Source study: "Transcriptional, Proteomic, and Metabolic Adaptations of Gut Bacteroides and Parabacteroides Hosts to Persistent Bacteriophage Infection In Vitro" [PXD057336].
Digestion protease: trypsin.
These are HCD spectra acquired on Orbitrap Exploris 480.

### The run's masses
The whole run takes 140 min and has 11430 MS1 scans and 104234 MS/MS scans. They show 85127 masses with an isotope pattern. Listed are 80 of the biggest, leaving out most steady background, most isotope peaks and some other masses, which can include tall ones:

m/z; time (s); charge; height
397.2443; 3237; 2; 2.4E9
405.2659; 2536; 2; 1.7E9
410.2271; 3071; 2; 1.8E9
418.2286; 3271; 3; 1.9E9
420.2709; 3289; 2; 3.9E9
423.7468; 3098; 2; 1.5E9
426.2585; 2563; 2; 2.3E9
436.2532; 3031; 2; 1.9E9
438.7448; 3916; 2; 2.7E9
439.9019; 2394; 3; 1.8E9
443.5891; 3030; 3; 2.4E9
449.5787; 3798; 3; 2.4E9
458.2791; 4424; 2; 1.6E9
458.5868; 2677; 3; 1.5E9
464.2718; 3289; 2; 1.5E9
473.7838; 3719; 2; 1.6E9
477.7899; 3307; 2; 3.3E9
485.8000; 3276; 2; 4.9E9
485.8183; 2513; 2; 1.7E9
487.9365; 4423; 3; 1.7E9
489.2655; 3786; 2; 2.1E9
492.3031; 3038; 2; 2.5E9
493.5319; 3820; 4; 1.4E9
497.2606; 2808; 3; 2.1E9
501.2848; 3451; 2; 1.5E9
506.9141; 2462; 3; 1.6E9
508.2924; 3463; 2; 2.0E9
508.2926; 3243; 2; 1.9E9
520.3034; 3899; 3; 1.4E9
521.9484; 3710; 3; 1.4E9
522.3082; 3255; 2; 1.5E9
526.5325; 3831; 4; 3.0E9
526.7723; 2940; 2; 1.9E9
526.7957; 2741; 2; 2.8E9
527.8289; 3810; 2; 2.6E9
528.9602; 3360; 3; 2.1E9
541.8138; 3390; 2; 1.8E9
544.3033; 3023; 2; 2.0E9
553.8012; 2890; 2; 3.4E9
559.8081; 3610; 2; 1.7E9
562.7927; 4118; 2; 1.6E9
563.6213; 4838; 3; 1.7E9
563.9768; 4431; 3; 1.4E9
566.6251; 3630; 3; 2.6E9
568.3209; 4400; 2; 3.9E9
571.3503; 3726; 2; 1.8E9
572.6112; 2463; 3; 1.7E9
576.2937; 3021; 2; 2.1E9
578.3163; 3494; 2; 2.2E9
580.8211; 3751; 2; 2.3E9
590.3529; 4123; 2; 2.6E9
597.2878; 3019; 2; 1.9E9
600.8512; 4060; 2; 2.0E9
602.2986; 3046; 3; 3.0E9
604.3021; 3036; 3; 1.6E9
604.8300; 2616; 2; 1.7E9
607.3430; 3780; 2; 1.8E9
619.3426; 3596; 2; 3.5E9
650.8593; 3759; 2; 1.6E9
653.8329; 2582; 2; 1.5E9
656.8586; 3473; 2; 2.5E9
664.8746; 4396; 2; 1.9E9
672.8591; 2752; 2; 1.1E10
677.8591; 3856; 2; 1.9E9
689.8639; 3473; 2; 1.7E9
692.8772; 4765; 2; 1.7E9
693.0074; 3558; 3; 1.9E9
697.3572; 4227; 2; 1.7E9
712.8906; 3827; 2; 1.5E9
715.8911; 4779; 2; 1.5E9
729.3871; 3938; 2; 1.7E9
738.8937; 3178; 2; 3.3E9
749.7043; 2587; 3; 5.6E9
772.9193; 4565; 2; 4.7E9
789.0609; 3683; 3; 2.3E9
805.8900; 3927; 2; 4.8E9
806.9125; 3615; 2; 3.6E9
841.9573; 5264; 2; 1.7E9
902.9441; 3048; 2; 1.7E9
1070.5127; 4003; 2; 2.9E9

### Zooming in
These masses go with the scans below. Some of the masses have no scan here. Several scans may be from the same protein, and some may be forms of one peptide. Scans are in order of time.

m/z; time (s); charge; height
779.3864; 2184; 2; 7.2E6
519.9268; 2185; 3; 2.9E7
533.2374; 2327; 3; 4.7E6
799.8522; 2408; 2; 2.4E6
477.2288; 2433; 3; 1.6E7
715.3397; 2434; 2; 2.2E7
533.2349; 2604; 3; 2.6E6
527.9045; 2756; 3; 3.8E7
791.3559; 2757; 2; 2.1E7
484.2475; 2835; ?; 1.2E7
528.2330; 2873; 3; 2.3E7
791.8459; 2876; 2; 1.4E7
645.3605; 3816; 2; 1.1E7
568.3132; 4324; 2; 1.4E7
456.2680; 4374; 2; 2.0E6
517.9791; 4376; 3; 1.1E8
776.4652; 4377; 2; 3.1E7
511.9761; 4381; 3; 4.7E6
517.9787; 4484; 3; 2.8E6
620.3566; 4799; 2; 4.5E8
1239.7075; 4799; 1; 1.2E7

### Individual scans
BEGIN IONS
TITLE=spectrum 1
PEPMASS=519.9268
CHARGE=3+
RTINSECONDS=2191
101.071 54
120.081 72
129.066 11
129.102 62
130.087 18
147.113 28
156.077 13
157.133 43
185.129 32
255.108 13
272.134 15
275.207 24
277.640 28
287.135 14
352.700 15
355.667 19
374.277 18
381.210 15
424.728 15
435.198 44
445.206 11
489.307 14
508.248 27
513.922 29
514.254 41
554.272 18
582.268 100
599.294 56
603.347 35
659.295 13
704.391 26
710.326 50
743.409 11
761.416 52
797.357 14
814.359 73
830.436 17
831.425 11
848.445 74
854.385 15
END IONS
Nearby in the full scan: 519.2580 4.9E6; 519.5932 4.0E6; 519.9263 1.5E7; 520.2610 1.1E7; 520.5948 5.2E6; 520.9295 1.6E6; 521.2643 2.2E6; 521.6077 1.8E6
Fragment matches: y1 +K = 147.113, y2 +K = 275.207, y3 +V = 374.277, y4 +D = 489.307, y5 +N = 603.347, y6 +T = 704.391, y6++ = 352.700, y7 +G = 761.416, y7++ = 381.210, y8 +S = 848.445, y8++ = 424.728, b2 +DR = 272.134, b3 +Y = 435.198, b4 +F = 582.268, b5 +Q = 710.326, b5++ = 355.667, b6 +S = 797.357, b7 +G = 854.385, y1-H2O = 129.102, y1-NH3 = 130.087, y7-H2O = 743.409, y8-H2O = 830.436, y8-NH3 = 831.425, b2-NH3 = 255.108, a4 = 554.272, prec-H2O+++ = 513.922, prec-NH3+++ = 514.254, immonium Q = 101.071, immonium F = 120.081
First choice: DRYFQSGTNDVKK (prob. 0.99)
Protein: Inosine-5'-monophosphate dehydrogenase (guaB, A0A3E4KQ92, Bacteroides intestinalis)

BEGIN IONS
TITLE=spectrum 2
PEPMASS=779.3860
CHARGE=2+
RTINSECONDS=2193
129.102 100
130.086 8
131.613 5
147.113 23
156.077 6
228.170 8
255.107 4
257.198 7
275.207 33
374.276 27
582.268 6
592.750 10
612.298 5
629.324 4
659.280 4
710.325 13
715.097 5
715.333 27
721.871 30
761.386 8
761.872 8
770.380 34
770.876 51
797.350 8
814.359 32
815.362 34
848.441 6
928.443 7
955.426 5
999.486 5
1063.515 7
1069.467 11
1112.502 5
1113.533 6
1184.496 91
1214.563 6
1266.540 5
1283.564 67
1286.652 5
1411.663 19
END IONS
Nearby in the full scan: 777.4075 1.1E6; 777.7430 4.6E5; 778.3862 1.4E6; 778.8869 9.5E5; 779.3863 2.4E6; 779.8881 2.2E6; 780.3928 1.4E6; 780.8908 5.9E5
Same neutral mass as scan 1, at another charge and at about the same time. Shared peaks include scan 1's b4, b5, b6, y1, y2, y3 and y8.
Fragment matches: y1 +K = 147.113, y2 +K = 275.207, y3 +V = 374.276, y8 = 848.441, y12++ = 721.871, b4 = 582.268, b5 +Q = 710.325, b6 +S = 797.350, b8 +GT = 955.426, b9 +N = 1069.467, b10 +D = 1184.496, b10++ = 592.750, b11 +V = 1283.564, b12 +K = 1411.663, y1-H2O = 129.102, y1-NH3 = 130.086, y2-H2O = 257.198, b2-NH3 = 255.107, b11-NH3 = 1266.540, prec-H2O++ = 770.380, prec-NH3++ = 770.876, int VK = 228.170
First choice: DRYFQSGTNDVKK (prob. 0.99)
Protein: Inosine-5'-monophosphate dehydrogenase (guaB, A0A3E4KQ92, Bacteroides intestinalis)

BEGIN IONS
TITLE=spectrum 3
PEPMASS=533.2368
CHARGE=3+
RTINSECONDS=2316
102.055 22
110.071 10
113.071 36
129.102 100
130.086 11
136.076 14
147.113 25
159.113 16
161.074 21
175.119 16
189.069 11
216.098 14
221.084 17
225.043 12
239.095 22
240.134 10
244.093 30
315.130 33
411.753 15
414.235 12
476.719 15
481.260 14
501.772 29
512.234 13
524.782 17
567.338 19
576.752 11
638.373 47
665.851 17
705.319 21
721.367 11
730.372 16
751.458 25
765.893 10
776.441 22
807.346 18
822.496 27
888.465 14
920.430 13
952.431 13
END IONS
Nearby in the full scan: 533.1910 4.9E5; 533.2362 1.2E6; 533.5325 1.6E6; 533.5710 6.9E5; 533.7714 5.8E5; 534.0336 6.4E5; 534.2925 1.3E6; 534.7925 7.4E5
Fragment matches: y1 +R = 175.119, y8 = 952.431, y8++ = 476.719, y9++ +A = 512.234, y10++ +E = 576.752, y13++ +GSL = 705.319, b2 +GM = 189.069, a2 = 161.074, immonium E = 102.055
First choice: GMGSLEAM(ox)ENGSKDR (prob. 0.90)
Protein: Inosine-5'-monophosphate dehydrogenase (guaB, A0A3E4KQ92, Bacteroides intestinalis)

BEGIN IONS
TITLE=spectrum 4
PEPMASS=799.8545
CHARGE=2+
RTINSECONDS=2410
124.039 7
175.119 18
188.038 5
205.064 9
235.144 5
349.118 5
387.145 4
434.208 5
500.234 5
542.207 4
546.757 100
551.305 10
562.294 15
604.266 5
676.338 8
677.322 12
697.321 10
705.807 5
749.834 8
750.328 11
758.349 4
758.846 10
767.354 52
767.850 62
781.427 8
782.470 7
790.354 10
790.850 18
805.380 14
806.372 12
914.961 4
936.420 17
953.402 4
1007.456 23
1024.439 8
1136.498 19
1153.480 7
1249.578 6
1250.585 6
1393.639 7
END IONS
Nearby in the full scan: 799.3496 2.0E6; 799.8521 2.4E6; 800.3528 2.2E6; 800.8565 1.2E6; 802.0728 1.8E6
Fragment matches: y1 +R = 175.119, y5 = 562.294, y6 +N = 676.338, y7 +E = 805.380, y8 +M = 936.420, y9 +A = 1007.456, y10 +E = 1136.498, y11 +L = 1249.578, y13 +GS = 1393.639, y13++ = 697.321, b2 +GM(ox) = 205.064, b4 +GS = 349.118, prec-CH4SO++ = 767.354, prec-CH4SO++ 13C = 767.850, y11 13C = 1250.585
First choice: GM(ox)GSLEAMENGSKDR at M+1 (prob. 0.99)
Protein: Inosine-5'-monophosphate dehydrogenase (guaB, A0A3E4KQ92, Bacteroides intestinalis)

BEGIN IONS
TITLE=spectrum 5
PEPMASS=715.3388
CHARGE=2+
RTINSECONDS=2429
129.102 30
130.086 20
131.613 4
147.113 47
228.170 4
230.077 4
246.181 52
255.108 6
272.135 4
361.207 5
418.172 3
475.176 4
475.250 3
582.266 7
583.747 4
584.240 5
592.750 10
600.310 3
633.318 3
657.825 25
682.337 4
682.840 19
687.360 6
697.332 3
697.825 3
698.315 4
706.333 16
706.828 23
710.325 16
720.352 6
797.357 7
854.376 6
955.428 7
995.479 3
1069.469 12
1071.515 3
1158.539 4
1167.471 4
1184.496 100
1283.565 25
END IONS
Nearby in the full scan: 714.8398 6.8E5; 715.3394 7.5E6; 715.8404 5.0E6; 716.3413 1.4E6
Against scan 2, this peptide measures about 128.09 Da lighter. Recurring here: scan 2's b5, b6, b8, b9, b10, b10++, b11 and y1. Shifted by that mass, divided by the ion's charge: that scan's y3 to 246.181 (y2 here), y8 to 720.352 (y7 here), y12++ to 657.825 (y11++ here).
Fragment matches: y1 +K = 147.113, y2 +V = 246.181, y3 +D = 361.207, y4 +N = 475.250, y6 +GT = 633.318, y7 +S = 720.352, y9 +FQ = 995.479, y10 +Y = 1158.539, y11++ +R = 657.825, b2 +DR = 272.135, b4 +YF = 582.266, b5 +Q = 710.325, b6 +S = 797.357, b7 +G = 854.376, b8 +T = 955.428, b9 +N = 1069.469, b10 +D = 1184.496, b10++ = 592.750, b11 +V = 1283.565, y1-H2O = 129.102, y1-NH3 = 130.086, y2-H2O = 228.170, b2-NH3 = 255.108, b3-NH3 = 418.172, b10-NH3 = 1167.471, b10-H2O++ = 583.747, b10-NH3++ = 584.240, prec-H2O++ = 706.333, prec-NH3++ = 706.828, int ND = 230.077
First choice: DRYFQSGTNDVK (prob. 0.99)
Protein: Inosine-5'-monophosphate dehydrogenase (guaB, A0A3E4KQ92, Bacteroides intestinalis)

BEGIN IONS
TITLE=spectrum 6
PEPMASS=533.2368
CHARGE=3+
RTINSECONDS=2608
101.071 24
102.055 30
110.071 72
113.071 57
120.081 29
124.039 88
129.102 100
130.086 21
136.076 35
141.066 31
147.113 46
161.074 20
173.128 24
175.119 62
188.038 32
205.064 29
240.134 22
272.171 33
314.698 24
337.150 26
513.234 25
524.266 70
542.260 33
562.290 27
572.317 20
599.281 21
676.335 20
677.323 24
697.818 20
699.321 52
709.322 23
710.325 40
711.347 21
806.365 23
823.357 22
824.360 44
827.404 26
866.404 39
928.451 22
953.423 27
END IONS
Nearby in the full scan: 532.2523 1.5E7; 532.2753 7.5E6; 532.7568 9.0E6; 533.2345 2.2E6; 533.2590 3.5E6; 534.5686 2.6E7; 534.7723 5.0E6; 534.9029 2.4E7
Fragment matches: y1 +R = 175.119, y5 = 562.290, y6 +N = 676.335, b2 +GM(ox) = 205.064, b2-CH4SO = 141.066, immonium E = 102.055
First choice: GM(ox)GSLEAMENGSKDR (prob. 0.85); GMGSLEAM(ox)ENGSKDR (prob. 0.05)
Localization is not certain.
Protein: Inosine-5'-monophosphate dehydrogenase (guaB, A0A3E4KQ92, Bacteroides intestinalis)

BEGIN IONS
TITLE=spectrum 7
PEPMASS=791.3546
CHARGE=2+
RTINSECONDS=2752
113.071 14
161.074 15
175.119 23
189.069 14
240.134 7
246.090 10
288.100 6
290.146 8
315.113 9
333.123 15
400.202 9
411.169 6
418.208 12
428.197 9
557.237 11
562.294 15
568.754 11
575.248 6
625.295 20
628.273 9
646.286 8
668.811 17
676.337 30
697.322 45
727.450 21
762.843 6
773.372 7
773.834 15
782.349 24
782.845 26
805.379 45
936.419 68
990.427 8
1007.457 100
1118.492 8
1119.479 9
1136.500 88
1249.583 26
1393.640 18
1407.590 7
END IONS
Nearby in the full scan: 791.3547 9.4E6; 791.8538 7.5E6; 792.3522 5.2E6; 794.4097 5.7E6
Compared with scan 3, this peptide measures about 15.99 Da lighter. The peaks in common include that scan's b2 and y1. Shifted by that mass, divided by the ion's charge: scan 3's y8 to 936.419, y10++ to 568.754, y13++ to 697.322.
Fragment matches: y1 +R = 175.119, y2 +D = 290.146, y5 +GSK = 562.294, y6 +N = 676.337, y7 +E = 805.379, y8 +M = 936.419, y9 +A = 1007.457, y10 +E = 1136.500, y10++ = 568.754, y11 +L = 1249.583, y11++ = 625.295, y12++ +S = 668.811, y13 +G = 1393.640, y13++ = 697.322, y14++ +M = 762.843, b2 +GM = 189.069, b3 +G = 246.090, b4 +S = 333.123, b6 +LE = 575.248, b7 +A = 646.286, b14 = 1407.590, y9-NH3 = 990.427, y10-H2O = 1118.492, y10-NH3 = 1119.479, b4-H2O = 315.113, b5-H2O = 428.197, b6-H2O = 557.237, b7-H2O = 628.273, a2 = 161.074, prec-H2O++ = 782.349, prec-NH3++ = 782.845
First choice: GMGSLEAMENGSKDR (prob. 0.99)
Protein: Inosine-5'-monophosphate dehydrogenase (guaB, A0A3E4KQ92, Bacteroides intestinalis)

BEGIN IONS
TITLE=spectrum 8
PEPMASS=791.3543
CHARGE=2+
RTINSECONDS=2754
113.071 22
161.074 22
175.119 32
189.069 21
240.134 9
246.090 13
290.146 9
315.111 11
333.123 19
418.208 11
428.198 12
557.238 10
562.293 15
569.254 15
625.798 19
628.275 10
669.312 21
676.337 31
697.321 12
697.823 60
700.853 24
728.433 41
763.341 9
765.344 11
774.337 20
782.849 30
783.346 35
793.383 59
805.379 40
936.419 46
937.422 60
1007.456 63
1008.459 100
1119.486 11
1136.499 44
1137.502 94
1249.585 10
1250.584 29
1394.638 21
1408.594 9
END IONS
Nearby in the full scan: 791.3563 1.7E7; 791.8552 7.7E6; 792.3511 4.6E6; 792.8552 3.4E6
The same precursor as scan 7 and at about the same time. Recurring here: scan 7's y5, y6, y7, y8, y9, y10, y11 and y13++.
Fragment matches: y1 +R = 175.119, y2 +D = 290.146, y5 +GSK = 562.293, y6 +N = 676.337, y7 +E = 805.379, y8 +M = 936.419, y9 +A = 1007.456, y10 +E = 1136.499, y11 +L = 1249.585, y13++ +GS = 697.321, b2 +GM = 189.069, b3 +G = 246.090, b4 +S = 333.123, b4-H2O = 315.111, b5-H2O = 428.198, b6-H2O = 557.238, b7-H2O = 628.275, a2 = 161.074
First choice: GMGSLEAMENGSKDR (prob. 0.99)
Protein: Inosine-5'-monophosphate dehydrogenase (guaB, A0A3E4KQ92, Bacteroides intestinalis)

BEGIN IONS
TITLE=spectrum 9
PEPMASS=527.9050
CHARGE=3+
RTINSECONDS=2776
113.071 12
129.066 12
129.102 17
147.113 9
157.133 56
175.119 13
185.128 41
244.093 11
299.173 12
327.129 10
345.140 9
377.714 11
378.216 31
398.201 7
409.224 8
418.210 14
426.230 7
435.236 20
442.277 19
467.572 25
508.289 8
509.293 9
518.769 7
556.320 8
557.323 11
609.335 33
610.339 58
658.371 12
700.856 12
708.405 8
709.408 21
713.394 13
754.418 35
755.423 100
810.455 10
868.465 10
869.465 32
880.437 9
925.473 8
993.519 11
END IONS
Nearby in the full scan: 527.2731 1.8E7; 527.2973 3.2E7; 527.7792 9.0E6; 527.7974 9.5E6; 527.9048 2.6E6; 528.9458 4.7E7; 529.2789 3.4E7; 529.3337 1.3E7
Fragment matches: y1 +R = 175.119
First choice: GMGSLEAMENGSKDR (prob. 0.60)
Protein: Inosine-5'-monophosphate dehydrogenase (guaB, A0A3E4KQ92, Bacteroides intestinalis), if the peptide is right
Probably co-isolated: AGDTVTVAYR [z=2] - b2 = 129.066, b3 = 244.093, b4 = 345.140, y4 = 508.289, y5 = 609.335, y6 = 708.405

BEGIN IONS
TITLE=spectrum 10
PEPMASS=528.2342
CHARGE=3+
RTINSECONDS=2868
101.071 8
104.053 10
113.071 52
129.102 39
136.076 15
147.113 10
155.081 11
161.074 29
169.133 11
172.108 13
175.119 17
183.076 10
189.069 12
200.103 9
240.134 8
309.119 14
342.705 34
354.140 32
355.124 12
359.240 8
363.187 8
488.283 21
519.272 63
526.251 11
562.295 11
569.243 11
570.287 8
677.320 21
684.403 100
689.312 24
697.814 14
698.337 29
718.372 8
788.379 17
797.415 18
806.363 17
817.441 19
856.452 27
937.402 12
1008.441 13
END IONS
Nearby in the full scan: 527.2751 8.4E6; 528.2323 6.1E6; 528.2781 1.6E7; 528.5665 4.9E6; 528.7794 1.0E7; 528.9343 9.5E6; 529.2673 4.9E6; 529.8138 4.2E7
Against scan 7, this peptide measures about 0.99 Da heavier. The peaks in common include scan 7's b2, y1 and y5. Shifted by that mass, divided by the ion's charge: scan 7's y6 to 677.320, y7 to 806.363, y8 to 937.402, y9 to 1008.441, y10++ to 569.243.
Fragment matches: y1 +R = 175.119, y5 = 562.295, y6 +N(deam) = 677.320, y7 +E = 806.363, y8 +M = 937.402, y9 +A = 1008.441, y10++ +E = 569.243, y13++ +GSL = 697.814, b2 +GM = 189.069, a2 = 161.074, immonium M = 104.053
First choice: GMGSLEAMEN(deam)GSKDR (prob. 0.99)
Protein: Inosine-5'-monophosphate dehydrogenase (guaB, A0A3E4KQ92, Bacteroides intestinalis)

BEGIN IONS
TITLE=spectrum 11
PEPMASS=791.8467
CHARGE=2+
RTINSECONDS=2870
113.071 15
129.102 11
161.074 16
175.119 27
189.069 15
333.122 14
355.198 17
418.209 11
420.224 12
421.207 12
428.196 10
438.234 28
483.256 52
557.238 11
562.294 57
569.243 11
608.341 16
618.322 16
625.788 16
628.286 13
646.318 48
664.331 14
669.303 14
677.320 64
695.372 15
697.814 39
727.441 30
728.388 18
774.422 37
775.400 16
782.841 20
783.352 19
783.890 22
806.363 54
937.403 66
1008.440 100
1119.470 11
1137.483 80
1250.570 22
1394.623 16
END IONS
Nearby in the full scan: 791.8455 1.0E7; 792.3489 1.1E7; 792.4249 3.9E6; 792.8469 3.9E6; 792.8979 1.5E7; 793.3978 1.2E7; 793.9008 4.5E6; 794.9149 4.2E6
The same neutral mass as scan 10, in a different charge state and at about the same time. Recurring here: scan 10's y1, y5, y6, y7, y8, y9, y10++ and y13++.
Fragment matches: y1 +R = 175.119, y5 = 562.294, y6 +N(deam) = 677.320, y7 +E = 806.363, y8 +M = 937.403, y9 +A = 1008.440, y10 +E = 1137.483, y10++ = 569.243, y11 +L = 1250.570, y11++ = 625.788, y12++ +S = 669.303, y13 +G = 1394.623, y13++ = 697.814, b2 +GM = 189.069, b4 +GS = 333.122, y10-H2O = 1119.470, b5-H2O = 428.196, b6-H2O = 557.238, a2 = 161.074, prec-H2O++ = 782.841
First choice: GMGSLEAMEN(deam)GSKDR (prob. 0.99)
Protein: Inosine-5'-monophosphate dehydrogenase (guaB, A0A3E4KQ92, Bacteroides intestinalis)

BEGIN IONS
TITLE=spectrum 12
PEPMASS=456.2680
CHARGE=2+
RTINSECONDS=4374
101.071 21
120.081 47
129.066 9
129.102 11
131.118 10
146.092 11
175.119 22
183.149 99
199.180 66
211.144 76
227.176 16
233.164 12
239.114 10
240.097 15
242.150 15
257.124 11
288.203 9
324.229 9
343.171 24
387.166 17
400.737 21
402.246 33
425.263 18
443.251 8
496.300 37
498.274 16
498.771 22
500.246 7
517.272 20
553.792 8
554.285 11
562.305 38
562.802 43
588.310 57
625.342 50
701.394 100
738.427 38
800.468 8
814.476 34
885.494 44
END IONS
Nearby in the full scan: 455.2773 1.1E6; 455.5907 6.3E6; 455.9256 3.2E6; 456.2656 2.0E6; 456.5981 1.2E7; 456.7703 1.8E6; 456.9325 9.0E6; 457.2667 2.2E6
Fragment matches: y1 +R = 175.119, y2 +L = 288.203, y4 +GG = 402.246, y5 +D = 517.272, y6 +A = 588.310, y7 +I = 701.394, y8 +L = 814.476, b2 +PL = 211.144, b3 +I = 324.229, y5-NH3 = 500.246, a2 = 183.149, int LI-CO = 199.180, int LI = 227.176
First choice: PLIADGGLR (prob. 0.99)
Protein: Inosine-5'-monophosphate dehydrogenase (guaB, A0A3E4KQ92, Bacteroides intestinalis)

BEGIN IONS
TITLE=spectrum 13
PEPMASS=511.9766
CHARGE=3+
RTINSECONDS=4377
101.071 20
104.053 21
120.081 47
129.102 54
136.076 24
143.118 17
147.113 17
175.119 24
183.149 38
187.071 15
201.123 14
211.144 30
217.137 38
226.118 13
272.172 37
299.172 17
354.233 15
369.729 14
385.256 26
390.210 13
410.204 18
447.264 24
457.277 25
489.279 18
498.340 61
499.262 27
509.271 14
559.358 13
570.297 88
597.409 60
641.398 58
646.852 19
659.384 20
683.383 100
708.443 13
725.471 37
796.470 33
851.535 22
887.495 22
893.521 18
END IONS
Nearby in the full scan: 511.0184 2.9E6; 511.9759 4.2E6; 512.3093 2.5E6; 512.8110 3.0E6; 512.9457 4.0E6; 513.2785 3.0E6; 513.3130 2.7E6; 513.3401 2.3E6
Fragment matches: y1 +R = 175.119, y5 = 499.262, y6 +A = 570.297, y7 +I = 683.383, y8 +L = 796.470, y9 +P = 893.521, y9++ = 447.264, b7 = 641.398, b8++ +P = 369.729, b9 +L = 851.535
First choice: ALKGTGIPLIAD(-h2o)GGLR (prob. 0.35)
Protein: Inosine-5'-monophosphate dehydrogenase (guaB, A0A3E4KQ92, Bacteroides intestinalis), if the peptide is right

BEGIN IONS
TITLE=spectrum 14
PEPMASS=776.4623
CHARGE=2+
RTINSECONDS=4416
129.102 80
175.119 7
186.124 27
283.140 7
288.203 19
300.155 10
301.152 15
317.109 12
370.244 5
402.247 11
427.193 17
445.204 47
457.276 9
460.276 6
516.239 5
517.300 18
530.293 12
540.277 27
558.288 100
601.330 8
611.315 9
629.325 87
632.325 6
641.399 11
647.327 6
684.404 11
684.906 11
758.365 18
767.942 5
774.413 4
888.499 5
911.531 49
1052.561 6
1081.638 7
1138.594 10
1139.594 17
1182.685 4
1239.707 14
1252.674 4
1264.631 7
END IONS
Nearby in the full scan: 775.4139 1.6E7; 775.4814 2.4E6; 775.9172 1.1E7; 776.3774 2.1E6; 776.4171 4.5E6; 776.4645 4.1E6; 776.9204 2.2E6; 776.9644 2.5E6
Relative to scan 12, this peptide measures about 640.39 Da heavier. Recurring here: scan 12's y1, y2 and y4.
Fragment matches: y1 +R = 175.119, y2 +L = 288.203, y4 +GG = 402.247, y9 = 911.531, y11 +GI = 1081.638, y12 +T = 1182.685, y13 +G = 1239.707, y14++ +K = 684.404, b4 = 370.244, b7 +TGI = 641.399, y14++ 13C = 684.906
First choice: ALKGTGIPLIADGGLR (prob. 0.99)
Protein: Inosine-5'-monophosphate dehydrogenase (guaB, A0A3E4KQ92, Bacteroides intestinalis)

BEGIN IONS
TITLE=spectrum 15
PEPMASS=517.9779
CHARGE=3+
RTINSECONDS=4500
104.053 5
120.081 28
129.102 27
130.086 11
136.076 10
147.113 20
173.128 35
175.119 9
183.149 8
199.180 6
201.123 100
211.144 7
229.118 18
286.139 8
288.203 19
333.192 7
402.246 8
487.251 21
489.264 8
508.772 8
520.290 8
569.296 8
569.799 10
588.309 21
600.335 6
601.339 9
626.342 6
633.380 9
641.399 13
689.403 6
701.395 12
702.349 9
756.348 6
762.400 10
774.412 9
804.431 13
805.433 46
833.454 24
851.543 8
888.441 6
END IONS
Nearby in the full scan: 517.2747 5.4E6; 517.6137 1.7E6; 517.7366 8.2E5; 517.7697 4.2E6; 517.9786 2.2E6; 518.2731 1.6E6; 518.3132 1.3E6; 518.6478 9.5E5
The same neutral mass as scan 14, in a different charge state. Recurring here: that scan's b7, y1, y2 and y4.
Fragment matches: y1 +R = 175.119, y2 +L = 288.203, y4 +GG = 402.246, y6 +AD = 588.309, y7 +I = 701.395, b7 = 641.399, b9 +PL = 851.543, b15++ = 689.403
First choice: ALKGTGIPLIADGGLR (prob. 0.90)
Protein: Inosine-5'-monophosphate dehydrogenase (guaB, A0A3E4KQ92, Bacteroides intestinalis)

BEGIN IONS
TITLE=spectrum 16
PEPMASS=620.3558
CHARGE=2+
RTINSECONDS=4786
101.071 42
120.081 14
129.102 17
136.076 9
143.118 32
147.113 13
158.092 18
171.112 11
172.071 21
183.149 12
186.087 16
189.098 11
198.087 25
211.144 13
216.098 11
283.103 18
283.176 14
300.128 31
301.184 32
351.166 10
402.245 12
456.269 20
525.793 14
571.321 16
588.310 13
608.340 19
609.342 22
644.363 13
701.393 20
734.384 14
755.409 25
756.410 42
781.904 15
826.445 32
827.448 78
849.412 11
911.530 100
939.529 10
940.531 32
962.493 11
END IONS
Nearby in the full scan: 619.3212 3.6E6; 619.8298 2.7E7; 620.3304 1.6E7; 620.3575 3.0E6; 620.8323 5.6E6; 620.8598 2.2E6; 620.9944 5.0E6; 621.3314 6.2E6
Against scan 15, this peptide measures about 312.21 Da lighter. Shared peaks include that scan's y4, y6 and y7.
Fragment matches: y4 = 402.245, y6 +AD = 588.310, y7 +I = 701.393, y9 +PL = 911.530, y9++ = 456.269, b3 +GTG = 216.098, y1-NH3 = 158.092, b3-H2O = 198.087
First choice: GTGIPLIADGGLR (prob. 0.90)
Protein: Inosine-5'-monophosphate dehydrogenase (guaB, A0A3E4KQ92, Bacteroides intestinalis)
Probably co-isolated: GNQLAFGSFGIK [z=2] - y1 = 147.113, b2 = 172.071, b3 = 300.128, y6 = 608.340, y7 = 755.409, y8 = 826.445, y9 = 939.529

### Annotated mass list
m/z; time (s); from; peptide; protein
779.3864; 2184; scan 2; DRYFQSGTNDVKK; guaB
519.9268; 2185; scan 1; DRYFQSGTNDVKK; guaB
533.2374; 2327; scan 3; GMGSLEAM(ox)ENGSKDR; guaB
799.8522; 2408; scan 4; GM(ox)GSLEAMENGSKDR at M+1; guaB
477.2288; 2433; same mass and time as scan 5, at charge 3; DRYFQSGTNDVK; guaB
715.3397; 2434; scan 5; DRYFQSGTNDVK; guaB
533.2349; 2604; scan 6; GM(ox)GSLEAMENGSKDR (site uncertain); guaB
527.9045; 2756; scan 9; GMGSLEAMENGSKDR (uncertain); guaB, if the peptide is right
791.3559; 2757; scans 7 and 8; GMGSLEAMENGSKDR; guaB
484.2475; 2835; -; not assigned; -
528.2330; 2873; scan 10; GMGSLEAMEN(deam)GSKDR; guaB
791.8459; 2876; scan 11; GMGSLEAMEN(deam)GSKDR; guaB
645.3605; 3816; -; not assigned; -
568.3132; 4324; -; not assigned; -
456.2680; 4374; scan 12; PLIADGGLR; guaB
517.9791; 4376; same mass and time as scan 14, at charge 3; ALKGTGIPLIADGGLR; guaB
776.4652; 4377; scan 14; ALKGTGIPLIADGGLR; guaB
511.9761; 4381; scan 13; ALKGTGIPLIAD(-h2o)GGLR (only a guess); guaB, if the peptide is right
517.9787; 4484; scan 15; ALKGTGIPLIADGGLR; guaB
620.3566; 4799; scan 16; GTGIPLIADGGLR; guaB
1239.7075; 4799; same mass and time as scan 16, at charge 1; GTGIPLIADGGLR; guaB

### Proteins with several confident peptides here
- Scans 1, 2, 3, 4, 5, 6, 7, 8, 10, 11, 12, 14, 15 and 16: 6 peptides of Inosine-5'-monophosphate dehydrogenase (guaB, A0A3E4KQ92, Bacteroides intestinalis). These scans cover residues 330-345 and 390-415 of its 491 residues. Scans 9 and 13 may belong here too.